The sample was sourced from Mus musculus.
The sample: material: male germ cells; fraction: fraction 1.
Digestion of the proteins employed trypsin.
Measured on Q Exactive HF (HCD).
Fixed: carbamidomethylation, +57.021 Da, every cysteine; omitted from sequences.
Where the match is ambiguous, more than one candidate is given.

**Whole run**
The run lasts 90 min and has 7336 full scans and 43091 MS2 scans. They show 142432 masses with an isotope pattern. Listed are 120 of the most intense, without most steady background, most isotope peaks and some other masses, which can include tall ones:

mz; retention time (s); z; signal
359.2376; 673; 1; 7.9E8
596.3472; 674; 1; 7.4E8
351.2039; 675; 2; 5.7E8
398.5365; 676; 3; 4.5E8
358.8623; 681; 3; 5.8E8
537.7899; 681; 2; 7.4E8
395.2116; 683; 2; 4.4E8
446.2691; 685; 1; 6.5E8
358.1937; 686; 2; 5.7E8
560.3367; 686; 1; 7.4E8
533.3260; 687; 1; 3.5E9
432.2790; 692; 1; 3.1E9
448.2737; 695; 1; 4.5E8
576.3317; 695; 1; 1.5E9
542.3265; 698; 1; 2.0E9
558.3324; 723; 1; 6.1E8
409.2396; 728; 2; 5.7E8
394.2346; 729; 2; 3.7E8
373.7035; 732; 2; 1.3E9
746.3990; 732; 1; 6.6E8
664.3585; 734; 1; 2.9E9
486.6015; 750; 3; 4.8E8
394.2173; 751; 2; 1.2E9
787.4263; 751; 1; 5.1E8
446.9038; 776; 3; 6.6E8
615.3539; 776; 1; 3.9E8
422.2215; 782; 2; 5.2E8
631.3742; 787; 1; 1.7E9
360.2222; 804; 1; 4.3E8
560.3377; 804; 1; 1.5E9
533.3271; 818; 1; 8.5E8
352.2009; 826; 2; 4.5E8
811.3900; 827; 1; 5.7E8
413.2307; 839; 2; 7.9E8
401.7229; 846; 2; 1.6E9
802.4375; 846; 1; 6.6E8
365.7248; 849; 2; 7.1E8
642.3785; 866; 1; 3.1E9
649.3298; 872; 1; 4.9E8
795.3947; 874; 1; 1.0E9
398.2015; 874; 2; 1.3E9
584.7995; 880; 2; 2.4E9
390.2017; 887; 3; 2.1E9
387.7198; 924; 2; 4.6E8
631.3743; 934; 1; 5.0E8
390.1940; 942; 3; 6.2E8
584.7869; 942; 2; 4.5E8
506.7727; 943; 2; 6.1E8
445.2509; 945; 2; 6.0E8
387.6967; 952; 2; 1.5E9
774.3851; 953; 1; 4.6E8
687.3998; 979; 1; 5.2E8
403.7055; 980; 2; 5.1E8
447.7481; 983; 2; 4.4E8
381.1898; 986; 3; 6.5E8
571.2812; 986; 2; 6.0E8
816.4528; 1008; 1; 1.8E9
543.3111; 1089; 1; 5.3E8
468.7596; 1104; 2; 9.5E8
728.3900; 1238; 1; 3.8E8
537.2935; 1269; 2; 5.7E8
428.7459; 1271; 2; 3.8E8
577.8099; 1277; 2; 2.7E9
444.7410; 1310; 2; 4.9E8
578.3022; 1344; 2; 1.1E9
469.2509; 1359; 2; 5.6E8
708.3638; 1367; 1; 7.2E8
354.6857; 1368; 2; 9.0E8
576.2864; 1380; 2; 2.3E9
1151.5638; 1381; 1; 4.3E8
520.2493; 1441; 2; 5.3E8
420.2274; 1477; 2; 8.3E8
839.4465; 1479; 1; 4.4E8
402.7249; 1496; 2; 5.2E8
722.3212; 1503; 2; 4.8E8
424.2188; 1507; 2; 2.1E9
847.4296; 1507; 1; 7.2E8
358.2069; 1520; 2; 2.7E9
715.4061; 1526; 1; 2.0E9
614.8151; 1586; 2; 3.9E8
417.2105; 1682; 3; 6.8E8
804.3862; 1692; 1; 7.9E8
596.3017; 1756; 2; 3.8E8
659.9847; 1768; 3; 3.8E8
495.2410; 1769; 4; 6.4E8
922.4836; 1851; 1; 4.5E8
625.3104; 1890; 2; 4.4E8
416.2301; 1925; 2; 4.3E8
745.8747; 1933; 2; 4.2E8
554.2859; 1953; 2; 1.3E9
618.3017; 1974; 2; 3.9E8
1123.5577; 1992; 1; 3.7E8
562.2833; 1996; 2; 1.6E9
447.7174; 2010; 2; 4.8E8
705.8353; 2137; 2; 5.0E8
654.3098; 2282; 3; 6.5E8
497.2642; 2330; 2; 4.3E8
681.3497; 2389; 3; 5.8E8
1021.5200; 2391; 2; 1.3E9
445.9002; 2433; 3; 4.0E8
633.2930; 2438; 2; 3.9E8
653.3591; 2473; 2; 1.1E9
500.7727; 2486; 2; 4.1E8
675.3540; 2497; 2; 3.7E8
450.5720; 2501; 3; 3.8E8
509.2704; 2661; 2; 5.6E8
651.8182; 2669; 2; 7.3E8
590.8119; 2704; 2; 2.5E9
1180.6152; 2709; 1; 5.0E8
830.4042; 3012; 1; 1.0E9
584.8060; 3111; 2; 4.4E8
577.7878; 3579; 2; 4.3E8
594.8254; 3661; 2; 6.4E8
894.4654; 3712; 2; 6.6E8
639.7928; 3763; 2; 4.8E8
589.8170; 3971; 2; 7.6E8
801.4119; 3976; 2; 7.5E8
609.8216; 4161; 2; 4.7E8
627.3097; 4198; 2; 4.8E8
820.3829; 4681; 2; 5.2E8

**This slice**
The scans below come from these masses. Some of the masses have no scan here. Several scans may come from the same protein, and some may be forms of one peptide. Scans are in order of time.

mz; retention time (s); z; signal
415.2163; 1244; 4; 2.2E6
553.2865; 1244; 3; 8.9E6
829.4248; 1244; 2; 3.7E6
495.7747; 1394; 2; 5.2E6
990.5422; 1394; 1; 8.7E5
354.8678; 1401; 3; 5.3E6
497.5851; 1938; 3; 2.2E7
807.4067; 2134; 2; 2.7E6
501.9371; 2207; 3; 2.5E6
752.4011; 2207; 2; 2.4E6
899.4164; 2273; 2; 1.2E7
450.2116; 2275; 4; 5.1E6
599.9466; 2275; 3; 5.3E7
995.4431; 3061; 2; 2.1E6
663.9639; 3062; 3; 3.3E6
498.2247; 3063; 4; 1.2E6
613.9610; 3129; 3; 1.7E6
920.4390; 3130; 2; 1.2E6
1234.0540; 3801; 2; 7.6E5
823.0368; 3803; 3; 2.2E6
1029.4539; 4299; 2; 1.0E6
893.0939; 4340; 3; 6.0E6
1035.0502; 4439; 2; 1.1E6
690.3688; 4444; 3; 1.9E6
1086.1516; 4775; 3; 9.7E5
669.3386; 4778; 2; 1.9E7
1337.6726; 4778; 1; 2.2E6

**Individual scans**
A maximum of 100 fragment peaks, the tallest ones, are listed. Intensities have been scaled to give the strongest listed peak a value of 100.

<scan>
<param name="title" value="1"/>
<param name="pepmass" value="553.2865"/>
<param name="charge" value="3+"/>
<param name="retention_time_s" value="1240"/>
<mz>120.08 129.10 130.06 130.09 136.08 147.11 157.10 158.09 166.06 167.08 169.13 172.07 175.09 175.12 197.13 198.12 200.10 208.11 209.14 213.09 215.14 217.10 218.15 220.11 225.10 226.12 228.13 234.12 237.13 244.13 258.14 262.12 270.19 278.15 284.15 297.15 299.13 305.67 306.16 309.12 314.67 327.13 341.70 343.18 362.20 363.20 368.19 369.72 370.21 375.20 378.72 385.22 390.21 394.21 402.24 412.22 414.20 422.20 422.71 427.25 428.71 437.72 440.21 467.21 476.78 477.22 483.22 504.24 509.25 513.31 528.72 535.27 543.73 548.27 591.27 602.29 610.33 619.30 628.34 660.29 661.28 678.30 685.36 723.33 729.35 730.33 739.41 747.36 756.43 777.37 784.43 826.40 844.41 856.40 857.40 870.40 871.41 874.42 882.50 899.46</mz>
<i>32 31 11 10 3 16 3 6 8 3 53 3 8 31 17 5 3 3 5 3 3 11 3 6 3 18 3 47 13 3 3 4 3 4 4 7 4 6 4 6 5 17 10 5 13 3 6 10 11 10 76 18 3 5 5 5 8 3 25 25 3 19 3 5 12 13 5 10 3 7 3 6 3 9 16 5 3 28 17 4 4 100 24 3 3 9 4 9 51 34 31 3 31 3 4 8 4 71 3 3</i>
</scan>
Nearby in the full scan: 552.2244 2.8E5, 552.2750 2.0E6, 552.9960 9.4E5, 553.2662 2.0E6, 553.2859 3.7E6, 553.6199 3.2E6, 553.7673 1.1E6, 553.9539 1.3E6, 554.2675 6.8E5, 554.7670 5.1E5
Sequence: RLDKDGVPVSSEAER [0.99]
Source protein: Endoplasmic reticulum-Golgi intermediate compartment protein 3 (Ergic3, Q9CQE7)
Matched peaks: 158.09: y1-NH3; 175.12: y1; 270.19: b2; 305.67: b5-H2O++; 306.16: b5-NH3++; 314.67: b5++; 343.18: b6++; 368.19: b3-NH3; 375.20: y3; 385.22: b3; 428.71: y8-H2O++; 437.72: y8++; 504.24: y4; 513.31: b4; 591.27: y5; 610.33: b5-H2O; 628.34: b5; 660.29: y6-H2O; 661.28: y6-NH3; 678.30: y6; 685.36: b6; 756.43: a7; 777.37: y7; 784.43: b7; 856.40: y8-H2O; 857.40: y8-NH3; 874.42: y8

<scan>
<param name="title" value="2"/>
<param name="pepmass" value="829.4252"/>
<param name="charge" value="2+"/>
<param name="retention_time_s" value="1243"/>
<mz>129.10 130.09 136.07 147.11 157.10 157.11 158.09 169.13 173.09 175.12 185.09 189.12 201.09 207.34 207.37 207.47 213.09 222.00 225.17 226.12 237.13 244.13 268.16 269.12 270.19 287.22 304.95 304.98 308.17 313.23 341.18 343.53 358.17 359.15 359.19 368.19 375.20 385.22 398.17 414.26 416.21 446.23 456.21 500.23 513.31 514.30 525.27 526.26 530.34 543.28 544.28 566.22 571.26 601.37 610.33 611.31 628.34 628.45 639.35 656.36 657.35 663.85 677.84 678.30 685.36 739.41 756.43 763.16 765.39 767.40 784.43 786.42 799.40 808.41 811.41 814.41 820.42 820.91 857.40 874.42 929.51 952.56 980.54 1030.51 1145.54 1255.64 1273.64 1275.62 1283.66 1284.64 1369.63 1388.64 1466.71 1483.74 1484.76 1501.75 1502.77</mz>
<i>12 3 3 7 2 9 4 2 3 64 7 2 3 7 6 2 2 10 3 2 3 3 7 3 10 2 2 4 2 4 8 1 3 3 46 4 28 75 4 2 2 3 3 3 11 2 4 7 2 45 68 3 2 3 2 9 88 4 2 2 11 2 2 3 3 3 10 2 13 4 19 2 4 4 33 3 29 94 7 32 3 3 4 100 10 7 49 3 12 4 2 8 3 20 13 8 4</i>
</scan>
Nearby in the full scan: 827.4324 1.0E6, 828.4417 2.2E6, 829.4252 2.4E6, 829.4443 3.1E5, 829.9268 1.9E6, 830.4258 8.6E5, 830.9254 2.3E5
Same neutral mass as scan 1, in a different charge state and at about the same time. Recurring here: that scan's b4, b5, b6, b7, y1, y3, y6 and y8.
Sequence: RLDKDGVPVSSEAER [0.99]
Source protein: Endoplasmic reticulum-Golgi intermediate compartment protein 3 (Ergic3, Q9CQE7)
Matched peaks: 129.10: internal-GV-CO; 157.10: internal-GV; 157.11: y1-H2O; 158.09: y1-NH3; 173.09: internal-EA-CO; 175.12: y1; 201.09: internal-EA; 244.13: internal-DK; 270.19: b2; 358.17: y3-NH3; 368.19: b3-NH3; 375.20: y3; 385.22: b3; 500.23: internal-PVSSE; 513.31: b4; 610.33: b5-H2O; 611.31: b5-NH3; 628.34: b5; 677.84: b13++; 678.30: y6; 685.36: b6; 756.43: a7; 767.40: b7-NH3; 784.43: b7; 820.42: precursor-H2O++; 820.91: precursor-NH3++; 857.40: y8-NH3; 874.42: y8; 952.56: a9; 980.54: b9; 1030.51: y10; 1145.54: y11; 1273.64: y12; 1283.66: b12; 1388.64: y13; 1466.71: b14-NH3; 1483.74: b14; 1501.75: y14

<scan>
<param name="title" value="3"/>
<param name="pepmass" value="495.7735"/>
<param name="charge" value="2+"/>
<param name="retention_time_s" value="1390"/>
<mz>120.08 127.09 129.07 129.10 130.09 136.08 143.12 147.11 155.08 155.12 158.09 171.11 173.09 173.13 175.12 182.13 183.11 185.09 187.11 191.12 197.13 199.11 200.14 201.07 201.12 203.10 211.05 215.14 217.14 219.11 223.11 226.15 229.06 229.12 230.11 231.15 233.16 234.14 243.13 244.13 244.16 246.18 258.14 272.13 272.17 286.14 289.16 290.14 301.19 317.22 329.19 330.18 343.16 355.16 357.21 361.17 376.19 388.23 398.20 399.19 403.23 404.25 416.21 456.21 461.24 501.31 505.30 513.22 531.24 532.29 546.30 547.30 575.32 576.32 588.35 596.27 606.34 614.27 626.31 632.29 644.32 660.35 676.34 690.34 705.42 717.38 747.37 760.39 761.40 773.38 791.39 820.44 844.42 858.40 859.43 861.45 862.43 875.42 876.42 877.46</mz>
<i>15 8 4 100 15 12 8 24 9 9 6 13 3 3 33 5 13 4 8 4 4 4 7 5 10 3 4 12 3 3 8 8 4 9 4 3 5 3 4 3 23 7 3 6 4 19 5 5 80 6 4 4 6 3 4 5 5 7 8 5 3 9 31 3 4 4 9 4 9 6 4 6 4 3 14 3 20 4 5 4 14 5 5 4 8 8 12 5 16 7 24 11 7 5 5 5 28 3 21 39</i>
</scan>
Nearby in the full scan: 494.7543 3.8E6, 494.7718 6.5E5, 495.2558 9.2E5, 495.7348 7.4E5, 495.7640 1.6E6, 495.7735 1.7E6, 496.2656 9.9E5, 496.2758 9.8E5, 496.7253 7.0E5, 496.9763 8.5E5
Sequence: IGDVTTSAVK [0.99]
Source protein: YTH domain-containing family protein 1 (Ythdf1, P59326)
Matched peaks: 129.10: y1-H2O; 130.09: y1-NH3; 143.12: a2; 147.11: y1; 171.11: b2; 246.18: y2; 258.14: a3; 272.13: internal-GDV; 286.14: b3; 317.22: y3; 361.17: internal-TTSA; 404.25: y4; 505.30: y5; 606.34: y6; 705.42: y7; 820.44: y8; 877.46: y9

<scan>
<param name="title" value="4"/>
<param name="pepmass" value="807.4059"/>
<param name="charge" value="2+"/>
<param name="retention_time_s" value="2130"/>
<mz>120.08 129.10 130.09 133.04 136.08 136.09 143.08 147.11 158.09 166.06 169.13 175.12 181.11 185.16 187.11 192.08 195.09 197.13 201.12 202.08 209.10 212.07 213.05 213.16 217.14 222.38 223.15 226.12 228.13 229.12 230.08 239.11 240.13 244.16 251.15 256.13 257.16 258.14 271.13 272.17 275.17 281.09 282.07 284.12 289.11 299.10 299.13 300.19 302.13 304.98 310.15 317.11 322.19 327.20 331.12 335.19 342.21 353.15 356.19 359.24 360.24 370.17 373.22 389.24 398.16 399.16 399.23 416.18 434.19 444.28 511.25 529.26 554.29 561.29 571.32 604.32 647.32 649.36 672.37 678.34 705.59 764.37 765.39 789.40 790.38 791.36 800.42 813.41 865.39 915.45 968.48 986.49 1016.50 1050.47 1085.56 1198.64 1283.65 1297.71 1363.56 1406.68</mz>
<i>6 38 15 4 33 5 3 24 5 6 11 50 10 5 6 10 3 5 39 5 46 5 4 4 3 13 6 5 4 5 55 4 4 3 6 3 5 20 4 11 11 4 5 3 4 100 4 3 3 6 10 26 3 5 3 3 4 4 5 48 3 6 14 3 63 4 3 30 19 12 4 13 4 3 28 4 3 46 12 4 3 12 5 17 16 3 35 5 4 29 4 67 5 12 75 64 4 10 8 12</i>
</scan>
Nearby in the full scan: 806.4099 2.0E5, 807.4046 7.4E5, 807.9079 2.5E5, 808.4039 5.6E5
Sequence: NDSVIVADQTPTPTR [0.99]
Source protein: Cyclic AMP-dependent transcription factor ATF-2 (Atf2, P16951)
Matched peaks: 158.09: y1-NH3; 175.12: y1; 185.16: internal-VI-CO; 187.11: internal-SV; 202.08: a2; 212.07: b2-H2O; 213.05: b2-NH3; 213.16: internal-VI; 230.08: b2; 284.12: internal-DSV-H2O; 289.11: a3; 299.10: b3-H2O; 300.19: internal-SVI; 302.13: internal-DSV; 317.11: b3; 356.19: y3-NH3; 373.22: y3; 398.16: b4-H2O; 416.18: b4; 511.25: b5-H2O; 529.26: b5; 554.29: y5-NH3; 571.32: y5; 672.37: y6; 800.42: y7; 915.45: y8; 968.48: y9-H2O; 986.49: y9; 1085.56: y10; 1198.64: y11; 1297.71: y12

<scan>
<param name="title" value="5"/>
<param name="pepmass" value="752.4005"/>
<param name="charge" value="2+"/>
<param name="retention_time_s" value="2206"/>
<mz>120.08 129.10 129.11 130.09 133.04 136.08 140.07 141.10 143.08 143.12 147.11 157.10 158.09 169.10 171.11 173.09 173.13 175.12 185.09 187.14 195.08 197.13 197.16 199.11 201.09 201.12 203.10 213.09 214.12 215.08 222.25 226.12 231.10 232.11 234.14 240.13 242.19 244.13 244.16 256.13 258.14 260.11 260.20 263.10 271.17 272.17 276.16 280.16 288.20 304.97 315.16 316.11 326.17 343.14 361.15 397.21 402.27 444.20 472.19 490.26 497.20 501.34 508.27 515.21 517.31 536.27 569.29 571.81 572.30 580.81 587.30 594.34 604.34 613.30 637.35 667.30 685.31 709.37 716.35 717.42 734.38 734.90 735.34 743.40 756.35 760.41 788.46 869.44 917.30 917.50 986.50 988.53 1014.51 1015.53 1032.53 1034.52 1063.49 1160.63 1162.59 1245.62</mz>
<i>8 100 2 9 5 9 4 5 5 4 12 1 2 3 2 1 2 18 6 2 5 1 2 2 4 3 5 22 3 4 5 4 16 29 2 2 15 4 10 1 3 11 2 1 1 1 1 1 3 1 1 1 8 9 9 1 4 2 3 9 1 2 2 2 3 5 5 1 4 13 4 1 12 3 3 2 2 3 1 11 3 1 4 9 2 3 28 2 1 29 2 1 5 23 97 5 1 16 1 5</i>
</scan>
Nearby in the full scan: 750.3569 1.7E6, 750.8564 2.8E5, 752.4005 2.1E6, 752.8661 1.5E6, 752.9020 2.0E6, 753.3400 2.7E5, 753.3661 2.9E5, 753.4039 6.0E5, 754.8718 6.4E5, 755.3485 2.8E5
Sequence: ETLKN(+0.98)EALSTQLR [0.99]
Source protein: Glutamine--tRNA ligase (Qars1, Q8BML9)
Matched peaks: 129.11: imm(R); 158.09: y1-NH3; 173.09: internal-EA-CO; 173.13: internal-LS-CO; 175.12: y1; 201.09: internal-EA; 201.12: internal-LS; 203.10: a2; 213.09: b2-H2O; 231.10: b2; 242.19: internal-LK; 244.13: internal-KN(+0.98); 271.17: y2-NH3; 288.20: y2; 316.11: internal-N(+0.98)EA; 326.17: b3-H2O; 517.31: y4; 569.29: b5-H2O; 571.81: y10-H2O++; 572.30: y10-NH3++; 580.81: y10++; 587.30: b5; 604.34: y5; 637.35: y11++; 716.35: b6; 717.42: y6; 743.40: precursor-H2O++; 788.46: y7; 917.50: y8; 1014.51: y9-H2O; 1032.53: y9; 1160.63: y10

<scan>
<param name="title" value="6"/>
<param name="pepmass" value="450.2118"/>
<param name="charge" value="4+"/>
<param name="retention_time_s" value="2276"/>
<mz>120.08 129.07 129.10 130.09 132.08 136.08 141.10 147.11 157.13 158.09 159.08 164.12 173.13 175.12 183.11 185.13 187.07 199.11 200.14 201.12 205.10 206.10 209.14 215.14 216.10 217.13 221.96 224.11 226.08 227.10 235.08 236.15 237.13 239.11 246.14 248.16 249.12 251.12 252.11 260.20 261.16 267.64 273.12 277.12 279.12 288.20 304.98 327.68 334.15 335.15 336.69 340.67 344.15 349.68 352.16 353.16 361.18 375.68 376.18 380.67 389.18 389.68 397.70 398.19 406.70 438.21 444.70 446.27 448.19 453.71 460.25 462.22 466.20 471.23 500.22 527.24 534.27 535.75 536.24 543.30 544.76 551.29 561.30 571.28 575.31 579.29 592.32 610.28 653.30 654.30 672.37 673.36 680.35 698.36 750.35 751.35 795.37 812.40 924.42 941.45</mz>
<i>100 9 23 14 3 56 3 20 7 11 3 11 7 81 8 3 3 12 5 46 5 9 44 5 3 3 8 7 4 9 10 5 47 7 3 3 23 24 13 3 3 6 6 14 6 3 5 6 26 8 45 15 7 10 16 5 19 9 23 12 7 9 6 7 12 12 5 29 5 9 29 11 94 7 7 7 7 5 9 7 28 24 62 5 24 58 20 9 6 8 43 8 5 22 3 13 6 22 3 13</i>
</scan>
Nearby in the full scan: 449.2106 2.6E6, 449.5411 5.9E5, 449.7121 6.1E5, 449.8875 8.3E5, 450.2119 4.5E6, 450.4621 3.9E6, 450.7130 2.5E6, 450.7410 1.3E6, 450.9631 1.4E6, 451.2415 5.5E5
Sequence: HVDNIMFENHTVADR [0.99]
Source protein: Nuclear protein localization protein 4 homolog (Nploc4, P60670)
Matched peaks: 120.08: imm(F); 158.09: y1-NH3; 159.08: internal-AD-CO; 173.13: internal-TV-CO; 175.12: y1; 183.11: internal-TV-H2O; 187.07: internal-AD; 201.12: internal-TV; 209.14: a2; 224.11: internal-NH-CO; 237.13: b2; 239.11: internal-HT; 249.12: internal-FE-CO; 251.12: internal-MF-CO; 252.11: internal-NH; 273.12: y2-NH3; 277.12: internal-FE; 279.12: internal-MF; 334.15: b3-H2O; 340.67: y6-H2O++; 344.15: y3-NH3; 349.68: y6++; 352.16: b3; 353.16: internal-NHT; 361.18: y3; 397.70: y7-H2O++; 398.19: y7-NH3++; 406.70: y7++; 438.21: a4; 448.19: b4-H2O; 460.25: y4; 462.22: y8-H2O++; 466.20: b4; 471.23: y8++; 535.75: y9-H2O++; 536.24: y9-NH3++; 544.76: y9++; 551.29: a5; 561.30: y5; 579.29: b5; 610.28: y10++; 680.35: y6-H2O; 698.36: y6; 795.37: y7-NH3; 812.40: y7; 941.45: y8

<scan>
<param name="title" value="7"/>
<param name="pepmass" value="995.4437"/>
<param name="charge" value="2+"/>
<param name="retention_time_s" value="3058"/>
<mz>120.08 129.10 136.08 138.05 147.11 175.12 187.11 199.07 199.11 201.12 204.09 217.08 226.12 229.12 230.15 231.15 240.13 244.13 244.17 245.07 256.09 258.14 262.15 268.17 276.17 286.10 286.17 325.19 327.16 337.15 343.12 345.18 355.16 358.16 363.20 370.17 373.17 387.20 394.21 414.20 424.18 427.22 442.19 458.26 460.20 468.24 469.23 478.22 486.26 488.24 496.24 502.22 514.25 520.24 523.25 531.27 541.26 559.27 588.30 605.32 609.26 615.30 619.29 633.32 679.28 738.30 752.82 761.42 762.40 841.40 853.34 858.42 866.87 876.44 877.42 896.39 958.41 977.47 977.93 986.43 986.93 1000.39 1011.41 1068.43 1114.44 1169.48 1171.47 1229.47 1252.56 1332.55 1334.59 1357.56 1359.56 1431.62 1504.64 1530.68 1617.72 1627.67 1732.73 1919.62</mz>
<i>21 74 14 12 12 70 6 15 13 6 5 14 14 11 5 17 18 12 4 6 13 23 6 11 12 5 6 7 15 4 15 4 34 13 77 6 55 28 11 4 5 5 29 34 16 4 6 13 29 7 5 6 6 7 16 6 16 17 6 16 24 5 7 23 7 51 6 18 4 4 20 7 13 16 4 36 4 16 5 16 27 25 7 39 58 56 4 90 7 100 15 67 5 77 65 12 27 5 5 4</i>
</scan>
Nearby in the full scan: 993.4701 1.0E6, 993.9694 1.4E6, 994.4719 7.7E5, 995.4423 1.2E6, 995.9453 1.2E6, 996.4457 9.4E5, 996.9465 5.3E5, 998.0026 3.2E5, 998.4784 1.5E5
Sequence: KEDIFKDNFDEMDTSR [0.99]
Source protein: Tubulin gamma-1 chain (Tubg1, P83887)
Matched peaks: 120.08: imm(F); 175.12: y1; 199.07: internal-DT-H2O; 201.12: internal-DI-CO; 217.08: internal-DT; 229.12: internal-DI; 230.15: a2; 240.13: b2-H2O; 244.13: internal-KD; 245.07: internal-ED; 258.14: b2; 262.15: y2; 276.17: internal-FK; 345.18: a3; 355.16: b3-H2O; 358.16: internal-EDI; 363.20: y3; 373.17: b3; 458.26: a4; 468.24: b4-H2O; 469.23: b4-NH3; 478.22: y4; 486.26: b4; 605.32: a5; 609.26: y5; 615.30: b5-H2O; 633.32: b5; 679.28: y11++; 738.30: y6; 752.82: y12++; 761.42: b6; 853.34: y7; 858.42: b7-H2O; 866.87: y14++; 876.44: b7; 986.43: precursor-H2O++; 986.93: precursor-NH3++; 1000.39: y8; 1114.44: y9; 1229.47: y10; 1252.56: b10; 1357.56: y11; 1504.64: y12; 1617.72: y13; 1627.67: b13; 1732.73: y14

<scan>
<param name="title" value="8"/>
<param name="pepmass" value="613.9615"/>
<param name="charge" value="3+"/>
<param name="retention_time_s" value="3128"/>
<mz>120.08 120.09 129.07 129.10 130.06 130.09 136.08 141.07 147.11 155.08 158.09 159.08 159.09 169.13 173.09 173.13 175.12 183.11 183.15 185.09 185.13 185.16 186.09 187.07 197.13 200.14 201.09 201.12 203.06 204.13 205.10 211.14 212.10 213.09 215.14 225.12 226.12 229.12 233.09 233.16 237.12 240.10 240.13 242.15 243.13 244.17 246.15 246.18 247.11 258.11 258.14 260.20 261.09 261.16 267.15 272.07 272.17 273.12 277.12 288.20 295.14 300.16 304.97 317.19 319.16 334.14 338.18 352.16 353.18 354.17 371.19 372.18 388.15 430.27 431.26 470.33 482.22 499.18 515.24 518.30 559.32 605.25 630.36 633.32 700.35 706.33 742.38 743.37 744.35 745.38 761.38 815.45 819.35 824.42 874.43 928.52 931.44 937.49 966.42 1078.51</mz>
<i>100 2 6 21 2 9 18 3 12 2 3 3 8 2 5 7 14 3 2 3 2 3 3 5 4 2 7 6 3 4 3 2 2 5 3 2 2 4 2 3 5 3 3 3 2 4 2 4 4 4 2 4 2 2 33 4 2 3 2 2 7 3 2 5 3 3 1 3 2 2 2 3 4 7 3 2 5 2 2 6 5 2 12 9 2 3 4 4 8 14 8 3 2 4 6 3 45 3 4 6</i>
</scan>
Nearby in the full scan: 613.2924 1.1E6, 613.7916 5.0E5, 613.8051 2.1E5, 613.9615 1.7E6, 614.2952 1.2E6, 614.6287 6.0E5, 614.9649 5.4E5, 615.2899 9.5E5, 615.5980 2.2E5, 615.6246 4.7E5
Sequence: MEKEVSDFIQDSGQVK [0.99]
Source protein: Sperm-associated antigen 7 (Spag7, Q7TNE3)
Matched peaks: 120.08: imm(F); 129.10: y1-H2O; 130.09: y1-NH3; 147.11: y1; 233.09: a2; 246.18: y2; 261.09: b2; 273.12: internal-SGQ; 372.18: y7-H2O++; 388.15: internal-QDSG; 431.26: y4; 633.32: y6; 743.37: y7-H2O; 744.35: y7-NH3; 761.38: y7; 819.35: b7; 966.42: b8

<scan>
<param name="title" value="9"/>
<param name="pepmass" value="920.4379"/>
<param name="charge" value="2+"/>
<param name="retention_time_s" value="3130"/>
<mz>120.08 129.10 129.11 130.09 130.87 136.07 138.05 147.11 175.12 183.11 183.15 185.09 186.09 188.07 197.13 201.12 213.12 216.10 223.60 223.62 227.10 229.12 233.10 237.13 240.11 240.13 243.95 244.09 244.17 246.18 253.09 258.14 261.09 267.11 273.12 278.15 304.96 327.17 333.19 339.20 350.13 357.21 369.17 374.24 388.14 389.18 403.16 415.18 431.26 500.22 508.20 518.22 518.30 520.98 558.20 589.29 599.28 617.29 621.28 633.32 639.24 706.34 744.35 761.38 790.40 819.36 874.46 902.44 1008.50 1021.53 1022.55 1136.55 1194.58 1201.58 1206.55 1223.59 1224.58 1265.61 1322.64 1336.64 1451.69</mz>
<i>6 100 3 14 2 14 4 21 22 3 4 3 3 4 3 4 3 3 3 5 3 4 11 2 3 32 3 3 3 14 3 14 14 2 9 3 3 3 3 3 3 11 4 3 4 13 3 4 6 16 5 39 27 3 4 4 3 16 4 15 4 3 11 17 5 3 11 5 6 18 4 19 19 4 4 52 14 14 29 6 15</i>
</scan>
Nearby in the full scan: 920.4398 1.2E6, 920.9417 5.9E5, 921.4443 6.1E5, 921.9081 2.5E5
Same neutral mass as scan 8, in a different charge state and at about the same time. Shared peaks include that scan's b2, b7, y1, y2, y4, y6 and y7.
Sequence: MEKEVSDFIQDSGQVK [0.99]
Source protein: Sperm-associated antigen 7 (Spag7, Q7TNE3)
Matched peaks: 120.08: imm(F); 129.10: y1-H2O; 130.09: y1-NH3; 147.11: y1; 201.12: internal-EV-CO; 216.10: internal-QD-CO; 229.12: internal-EV; 233.10: a2; 240.13: internal-EK-H2O; 244.09: internal-QD; 246.18: y2; 258.14: internal-EK; 261.09: b2; 273.12: internal-SGQ; 350.13: internal-SDF; 357.21: y3-NH3; 374.24: y3; 388.14: internal-QDSG; 389.18: b3; 431.26: y4; 500.22: b4-H2O; 599.28: b5-H2O; 617.29: b5; 633.32: y6; 744.35: y7-NH3; 761.38: y7; 790.40: y14++; 819.36: b7; 874.46: y8; 1021.53: y9; 1136.55: y10; 1206.55: y11-NH3; 1223.59: y11; 1322.64: y12; 1451.69: y13
Likely co-fragmented peptide: ESGCAAAGETEAAAATAFR/2 at m/z 920.91, with 175.12: y1; 1008.50: y10; 1194.58: y12; 1265.61: y13; 1336.64: y14

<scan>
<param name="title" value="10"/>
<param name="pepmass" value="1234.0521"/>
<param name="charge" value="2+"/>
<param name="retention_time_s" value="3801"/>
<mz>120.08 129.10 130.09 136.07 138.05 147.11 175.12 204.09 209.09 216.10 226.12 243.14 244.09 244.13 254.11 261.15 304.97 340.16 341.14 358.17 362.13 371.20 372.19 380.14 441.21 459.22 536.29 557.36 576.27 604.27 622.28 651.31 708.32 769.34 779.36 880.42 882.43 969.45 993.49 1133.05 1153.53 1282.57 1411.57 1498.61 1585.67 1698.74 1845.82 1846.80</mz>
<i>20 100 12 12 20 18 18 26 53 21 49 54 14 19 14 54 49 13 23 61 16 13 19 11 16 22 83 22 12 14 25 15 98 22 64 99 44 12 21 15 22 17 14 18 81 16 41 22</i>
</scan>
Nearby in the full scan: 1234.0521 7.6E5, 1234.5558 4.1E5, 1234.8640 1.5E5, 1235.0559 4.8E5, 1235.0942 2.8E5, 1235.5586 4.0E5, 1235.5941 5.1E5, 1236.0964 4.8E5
Sequence: NKDTYFLSSEECITAGDFQNK [0.99]
Source protein: Nuclear protein localization protein 4 homolog (Nploc4, P60670)
Matched peaks: 120.08: imm(F); 129.10: y1-H2O; 130.09: y1-NH3; 136.07: imm(Y); 147.11: y1; 226.12: b2-NH3; 243.14: b2; 244.09: internal-AGD; 244.13: y2-NH3; 261.15: y2; 340.16: b3-H2O; 341.14: b3-NH3; 358.17: b3; 362.13: internal-DTY-H2O; 371.20: y3-H2O; 372.19: y3-NH3; 380.14: internal-DTY; 441.21: b4-H2O; 459.22: b4; 536.29: y4; 604.27: b5-H2O; 622.28: b5; 651.31: y5; 708.32: y6; 769.34: b6; 779.36: y7; 880.42: y8; 882.43: b7; 969.45: b8; 993.49: y9; 1153.53: y10; 1282.57: y11; 1585.67: y14; 1698.74: y15; 1845.82: y16

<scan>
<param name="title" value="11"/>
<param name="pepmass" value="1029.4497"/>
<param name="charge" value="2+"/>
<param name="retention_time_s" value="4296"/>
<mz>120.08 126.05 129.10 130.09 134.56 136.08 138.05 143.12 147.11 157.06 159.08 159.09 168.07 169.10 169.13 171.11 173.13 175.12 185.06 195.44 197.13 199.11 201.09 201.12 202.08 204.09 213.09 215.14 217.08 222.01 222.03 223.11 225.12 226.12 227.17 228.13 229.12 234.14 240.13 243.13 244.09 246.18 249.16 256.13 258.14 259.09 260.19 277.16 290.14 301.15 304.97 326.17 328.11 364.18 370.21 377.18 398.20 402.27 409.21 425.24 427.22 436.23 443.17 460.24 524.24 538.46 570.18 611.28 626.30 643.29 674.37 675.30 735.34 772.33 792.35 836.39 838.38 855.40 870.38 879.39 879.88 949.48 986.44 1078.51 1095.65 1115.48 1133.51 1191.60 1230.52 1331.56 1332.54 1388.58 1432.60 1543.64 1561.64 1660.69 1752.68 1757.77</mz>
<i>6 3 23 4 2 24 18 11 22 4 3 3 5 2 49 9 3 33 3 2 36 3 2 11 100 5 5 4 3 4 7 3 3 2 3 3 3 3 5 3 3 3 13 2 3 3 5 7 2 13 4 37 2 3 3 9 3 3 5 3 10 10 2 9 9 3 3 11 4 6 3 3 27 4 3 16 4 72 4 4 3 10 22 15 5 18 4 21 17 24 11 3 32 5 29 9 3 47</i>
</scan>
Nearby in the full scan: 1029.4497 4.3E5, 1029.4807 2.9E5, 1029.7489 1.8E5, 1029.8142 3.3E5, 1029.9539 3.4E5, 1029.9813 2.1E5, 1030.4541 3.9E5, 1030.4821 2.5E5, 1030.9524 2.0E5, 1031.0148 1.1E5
Sequence: SNVPVETTDEMPFSFSDR [0.99]
Source protein: Mucosa-associated lymphoid tissue lymphoma translocation protein 1 homolog (Malt1, Q2TBA3)
Matched peaks: 120.08: imm(F); 169.13: internal-VP-CO; 175.12: y1; 185.06: b2-NH3; 197.13: internal-VP; 201.12: internal-VE-CO; 202.08: b2; 217.08: internal-TD; 229.12: internal-VE; 290.14: y2; 301.15: b3; 326.17: internal-PVE; 370.21: a4; 377.18: y3; 398.20: b4; 425.24: internal-VPVE; 427.22: internal-PVET; 524.24: y4; 611.28: y5; 643.29: internal-PVETTD; 838.38: y7-NH3; 855.40: y7; 870.38: y15-H2O++; 879.39: y15++; 986.44: y8; 1115.48: y9; 1230.52: y10; 1331.56: y11; 1432.60: y12; 1543.64: y13-H2O; 1561.64: y13; 1660.69: y14; 1757.77: y15

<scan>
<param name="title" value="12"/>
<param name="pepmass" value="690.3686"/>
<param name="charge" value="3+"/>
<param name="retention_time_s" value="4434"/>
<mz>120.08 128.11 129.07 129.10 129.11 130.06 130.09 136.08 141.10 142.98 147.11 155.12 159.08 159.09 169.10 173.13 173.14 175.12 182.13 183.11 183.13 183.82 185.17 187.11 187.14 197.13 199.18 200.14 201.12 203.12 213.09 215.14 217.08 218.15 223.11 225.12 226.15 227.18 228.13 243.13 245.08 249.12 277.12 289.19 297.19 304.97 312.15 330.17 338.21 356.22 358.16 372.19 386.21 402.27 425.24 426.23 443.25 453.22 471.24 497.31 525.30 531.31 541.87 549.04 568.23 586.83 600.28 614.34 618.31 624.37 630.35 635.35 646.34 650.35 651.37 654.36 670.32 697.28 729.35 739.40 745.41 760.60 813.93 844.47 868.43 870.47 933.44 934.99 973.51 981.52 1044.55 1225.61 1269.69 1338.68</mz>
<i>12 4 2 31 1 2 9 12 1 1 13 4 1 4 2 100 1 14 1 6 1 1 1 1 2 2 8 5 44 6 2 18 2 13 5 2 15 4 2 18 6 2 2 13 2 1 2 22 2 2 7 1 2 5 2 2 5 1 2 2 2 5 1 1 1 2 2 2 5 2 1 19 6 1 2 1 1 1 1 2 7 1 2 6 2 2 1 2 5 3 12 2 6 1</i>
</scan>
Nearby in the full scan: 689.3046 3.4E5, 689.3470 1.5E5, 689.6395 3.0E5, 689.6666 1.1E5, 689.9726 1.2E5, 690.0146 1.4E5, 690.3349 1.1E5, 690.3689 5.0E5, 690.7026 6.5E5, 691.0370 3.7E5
Sequence: SLELLEDPKAEVVDEIAAK [0.99]
Source protein: Nuclear protein localization protein 4 homolog (Nploc4, P60670)
Matched peaks: 129.10: y1-H2O; 130.09: y1-NH3; 147.11: y1; 173.13: a2; 183.11: b2-H2O; 199.18: internal-LL-CO; 200.14: y2-H2O; 201.12: b2; 213.09: internal-DP; 215.14: internal-LE-CO; 217.08: internal-ED-CO; 218.15: y2; 225.12: internal-LE-H2O; 226.15: internal-PK; 227.18: internal-LL; 243.13: internal-LE; 245.08: internal-ED; 289.19: y3; 297.19: internal-PKA; 312.15: b3-H2O; 330.17: b3; 338.21: internal-LEL-H2O; 356.22: internal-LEL; 358.16: internal-LED; 402.27: y4; 425.24: b4-H2O; 426.23: internal-PKAE; 443.25: b4; 471.24: internal-LLED; 531.31: y5; 586.83: y11++; 624.37: internal-PKAEVV; 635.35: y12++; 646.34: y6; 745.41: y7; 813.93: y15++; 844.47: y8; 870.47: y16++; 934.99: y17++; 973.51: y9; 1044.55: y10; 1225.61: b11; 1269.69: y12

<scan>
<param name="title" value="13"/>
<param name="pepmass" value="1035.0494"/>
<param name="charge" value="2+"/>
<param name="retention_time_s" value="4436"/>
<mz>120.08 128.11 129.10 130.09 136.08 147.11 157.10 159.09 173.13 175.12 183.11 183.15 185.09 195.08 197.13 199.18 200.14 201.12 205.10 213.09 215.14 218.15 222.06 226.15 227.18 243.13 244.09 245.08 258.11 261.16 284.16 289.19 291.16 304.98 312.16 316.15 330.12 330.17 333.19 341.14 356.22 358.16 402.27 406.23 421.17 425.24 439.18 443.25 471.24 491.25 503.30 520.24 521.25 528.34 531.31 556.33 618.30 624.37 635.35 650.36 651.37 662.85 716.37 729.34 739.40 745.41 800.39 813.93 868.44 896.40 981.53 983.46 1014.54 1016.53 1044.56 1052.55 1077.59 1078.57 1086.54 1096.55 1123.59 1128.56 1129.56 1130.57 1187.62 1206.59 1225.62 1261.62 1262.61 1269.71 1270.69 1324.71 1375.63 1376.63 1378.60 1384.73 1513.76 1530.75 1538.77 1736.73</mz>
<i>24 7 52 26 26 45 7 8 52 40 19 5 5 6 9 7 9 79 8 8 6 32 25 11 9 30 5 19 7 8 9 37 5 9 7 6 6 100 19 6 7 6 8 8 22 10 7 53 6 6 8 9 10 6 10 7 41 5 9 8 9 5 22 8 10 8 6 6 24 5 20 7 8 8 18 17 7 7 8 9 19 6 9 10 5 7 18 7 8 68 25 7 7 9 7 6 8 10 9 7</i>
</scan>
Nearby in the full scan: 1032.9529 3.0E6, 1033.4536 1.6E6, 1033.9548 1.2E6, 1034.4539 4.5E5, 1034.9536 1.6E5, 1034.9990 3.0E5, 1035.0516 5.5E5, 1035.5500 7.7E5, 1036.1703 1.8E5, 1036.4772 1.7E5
The same neutral mass as scan 12, at another charge and at about the same time. Recurring here: scan 12's y3, y4, y5, y7, y10, y12, y12++ and y15++.
Sequence: SLELLEDPKAEVVDEIAAK [0.99]
Source protein: Nuclear protein localization protein 4 homolog (Nploc4, P60670)
Matched peaks: 129.10: y1-H2O; 130.09: y1-NH3; 147.11: y1; 173.13: a2; 183.11: b2-H2O; 185.09: internal-DP-CO; 199.18: internal-LL-CO; 200.14: y2-H2O; 201.12: b2; 213.09: internal-DP; 215.14: internal-LE-CO; 218.15: y2; 226.15: internal-PK; 227.18: internal-LL; 243.13: internal-LE; 245.08: internal-ED; 289.19: y3; 312.16: b3-H2O; 330.17: b3; 356.22: internal-LEL; 358.16: internal-LED; 402.27: y4; 425.24: b4-H2O; 443.25: b4; 471.24: internal-LLED; 531.31: y5; 556.33: b5; 624.37: internal-PKAEVV; 635.35: y12++; 662.85: b12++; 745.41: y7; 800.39: b7; 813.93: y15++; 1044.56: y10; 1078.57: b10-H2O; 1225.62: b11; 1269.71: y12; 1324.71: b12; 1384.73: y13; 1513.76: y14; 1538.77: b14

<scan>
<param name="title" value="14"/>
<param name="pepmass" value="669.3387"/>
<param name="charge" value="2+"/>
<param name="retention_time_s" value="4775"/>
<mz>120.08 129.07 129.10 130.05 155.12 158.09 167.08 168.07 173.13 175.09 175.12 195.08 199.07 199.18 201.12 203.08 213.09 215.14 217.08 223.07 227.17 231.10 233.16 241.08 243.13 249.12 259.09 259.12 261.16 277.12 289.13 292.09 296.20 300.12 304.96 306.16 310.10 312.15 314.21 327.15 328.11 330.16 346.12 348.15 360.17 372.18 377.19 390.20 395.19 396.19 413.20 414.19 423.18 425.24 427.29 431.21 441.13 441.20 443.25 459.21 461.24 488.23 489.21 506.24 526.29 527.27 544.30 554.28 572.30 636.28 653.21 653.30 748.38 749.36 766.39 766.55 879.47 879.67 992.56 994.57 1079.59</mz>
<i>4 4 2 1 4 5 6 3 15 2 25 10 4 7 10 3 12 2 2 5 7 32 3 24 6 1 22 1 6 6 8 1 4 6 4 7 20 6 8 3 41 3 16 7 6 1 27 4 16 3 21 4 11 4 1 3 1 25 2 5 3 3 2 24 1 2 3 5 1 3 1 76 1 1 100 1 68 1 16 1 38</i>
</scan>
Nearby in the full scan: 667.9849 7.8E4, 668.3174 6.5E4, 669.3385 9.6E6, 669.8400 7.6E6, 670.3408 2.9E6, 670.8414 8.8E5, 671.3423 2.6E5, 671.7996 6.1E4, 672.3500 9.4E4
Sequence: EESLLLFEAMR [0.99]
Source protein: Glutamine--tRNA ligase (Qars1, Q8BML9)
Matched peaks: 120.08: imm(F); 158.09: y1-NH3; 173.13: internal-SL-CO; 175.09: internal-AM-CO; 175.12: y1; 199.07: internal-ES-H2O; 199.18: internal-LL-CO; 201.12: internal-SL; 203.08: internal-AM; 217.08: internal-ES; 227.17: internal-LL; 231.10: a2; 233.16: internal-LF-CO; 241.08: b2-H2O; 249.12: internal-FE-CO; 259.09: b2; 261.16: internal-LF; 277.12: internal-FE; 289.13: y2-NH3; 296.20: internal-SLL-H2O; 306.16: y2; 312.15: internal-ESL-H2O; 314.21: internal-SLL; 327.15: y5++; 328.11: b3-H2O; 330.16: internal-ESL; 346.12: b3; 348.15: internal-FEA; 360.17: y3-NH3; 377.19: y3; 390.20: internal-LFE; 427.29: internal-SLLL; 431.21: a4; 441.20: b4-H2O; 443.25: internal-ESLL; 459.21: b4; 461.24: internal-LFEA; 488.23: y4-H2O; 489.21: y4-NH3; 506.24: y4; 554.28: b5-H2O; 636.28: y5-NH3; 653.30: y5; 748.38: y6-H2O; 749.36: y6-NH3; 766.39: y6; 879.47: y7; 992.56: y8; 1079.59: y9

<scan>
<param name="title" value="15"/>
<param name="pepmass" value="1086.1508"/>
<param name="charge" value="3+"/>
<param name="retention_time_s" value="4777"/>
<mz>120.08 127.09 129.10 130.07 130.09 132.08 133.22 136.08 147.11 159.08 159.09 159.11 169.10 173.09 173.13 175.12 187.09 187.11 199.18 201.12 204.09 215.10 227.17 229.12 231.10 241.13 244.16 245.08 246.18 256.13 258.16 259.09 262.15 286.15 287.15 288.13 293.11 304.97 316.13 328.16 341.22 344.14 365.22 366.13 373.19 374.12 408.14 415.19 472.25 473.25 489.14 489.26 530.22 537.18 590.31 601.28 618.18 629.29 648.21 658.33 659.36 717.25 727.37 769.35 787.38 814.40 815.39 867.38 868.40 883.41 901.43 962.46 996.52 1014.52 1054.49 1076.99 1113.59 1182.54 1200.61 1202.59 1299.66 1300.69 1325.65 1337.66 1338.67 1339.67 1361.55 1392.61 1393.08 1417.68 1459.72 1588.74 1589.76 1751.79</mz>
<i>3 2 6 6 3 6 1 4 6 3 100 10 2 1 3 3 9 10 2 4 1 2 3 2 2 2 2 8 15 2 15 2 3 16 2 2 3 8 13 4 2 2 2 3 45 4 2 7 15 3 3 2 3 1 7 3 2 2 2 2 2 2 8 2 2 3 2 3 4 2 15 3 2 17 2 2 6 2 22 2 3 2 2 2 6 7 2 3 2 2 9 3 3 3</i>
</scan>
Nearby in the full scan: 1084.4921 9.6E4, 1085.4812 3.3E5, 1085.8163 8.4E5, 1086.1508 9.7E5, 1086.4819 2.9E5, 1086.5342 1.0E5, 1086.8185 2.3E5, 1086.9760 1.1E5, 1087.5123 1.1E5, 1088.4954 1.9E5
Sequence: SVWVWEVDEEDEYECVSVLSSHTQDVK via the M+2 peak [0.99]
Source protein: Probable cytosolic iron-sulfur protein assembly protein CIAO1 (Ciao1, Q99KN2)
Matched peaks: 129.10: y1-H2O; 130.09: y1-NH3; 136.08: imm(Y); 147.11: y1; 159.09: imm(W); 159.11: a2; 169.10: b2-H2O; 173.13: internal-LS-CO; 187.11: b2; 201.12: internal-LS; 215.10: internal-VD; 229.12: internal-EV; 231.10: internal-EE-CO; 245.08: internal-DE; 246.18: y2; 258.16: internal-VW-CO; 259.09: internal-EE; 286.15: internal-VW; 288.13: internal-WE-CO; 293.11: internal-EY; 316.13: internal-WE; 344.14: internal-EVD; 373.19: b3; 374.12: internal-DEE; 408.14: internal-DEY; 415.19: internal-VWE; 472.25: b4; 489.14: internal-DEED; 489.26: y4; 530.22: internal-WEVD; 537.18: internal-EDEY; 590.31: y5; 658.33: b5; 727.37: y6; 787.38: b6; 814.40: y7; 883.41: y8-H2O; 901.43: y8; 996.52: y9-H2O; 1014.52: y9; 1113.59: y10; 1200.61: y11; 1459.72: y13

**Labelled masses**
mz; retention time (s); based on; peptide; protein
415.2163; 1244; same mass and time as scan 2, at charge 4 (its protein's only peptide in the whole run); RLDKDGVPVSSEAER; Ergic3 (rests on one peptide)
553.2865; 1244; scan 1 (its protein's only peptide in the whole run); RLDKDGVPVSSEAER; Ergic3 (rests on one peptide)
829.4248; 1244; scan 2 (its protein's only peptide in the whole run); RLDKDGVPVSSEAER; Ergic3 (rests on one peptide)
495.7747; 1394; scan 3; IGDVTTSAVK; Ythdf1
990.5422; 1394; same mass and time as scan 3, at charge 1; IGDVTTSAVK; Ythdf1
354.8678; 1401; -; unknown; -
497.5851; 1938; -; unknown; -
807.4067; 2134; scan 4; NDSVIVADQTPTPTR; Atf2
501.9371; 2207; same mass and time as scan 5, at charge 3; ETLKN(+0.98)EALSTQLR; Qars1
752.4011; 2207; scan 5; ETLKN(+0.98)EALSTQLR; Qars1
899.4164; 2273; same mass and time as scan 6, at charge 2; HVDNIMFENHTVADR; Nploc4
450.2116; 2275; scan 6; HVDNIMFENHTVADR; Nploc4
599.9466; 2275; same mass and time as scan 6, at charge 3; HVDNIMFENHTVADR; Nploc4
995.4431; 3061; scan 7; KEDIFKDNFDEMDTSR; Tubg1
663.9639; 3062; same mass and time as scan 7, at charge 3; KEDIFKDNFDEMDTSR; Tubg1
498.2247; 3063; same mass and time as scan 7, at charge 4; KEDIFKDNFDEMDTSR; Tubg1
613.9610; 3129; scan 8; MEKEVSDFIQDSGQVK; Spag7
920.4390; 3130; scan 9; MEKEVSDFIQDSGQVK; Spag7
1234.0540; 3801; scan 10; NKDTYFLSSEECITAGDFQNK; Nploc4
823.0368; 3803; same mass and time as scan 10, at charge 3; NKDTYFLSSEECITAGDFQNK; Nploc4
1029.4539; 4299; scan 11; SNVPVETTDEMPFSFSDR; Malt1
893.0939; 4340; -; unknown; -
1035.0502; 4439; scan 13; SLELLEDPKAEVVDEIAAK; Nploc4
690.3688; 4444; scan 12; SLELLEDPKAEVVDEIAAK; Nploc4
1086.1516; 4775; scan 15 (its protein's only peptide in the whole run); SVWVWEVDEEDEYECVSVLSSHTQDVK via the M+2 peak; Ciao1 (rests on one peptide)
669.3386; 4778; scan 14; EESLLLFEAMR; Qars1
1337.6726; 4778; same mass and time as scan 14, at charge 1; EESLLLFEAMR; Qars1

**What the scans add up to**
- Scans 5 and 14: 2 peptides of Glutamine--tRNA ligase (Qars1, Q8BML9). These scans cover residues 22-34 and 381-391 of its 775 residues.
- Scans 6, 10, 12 and 13: 3 peptides of Nuclear protein localization protein 4 homolog (Nploc4, P60670). These scans cover residues 222-236, 284-302 and 330-350 of its 608 residues.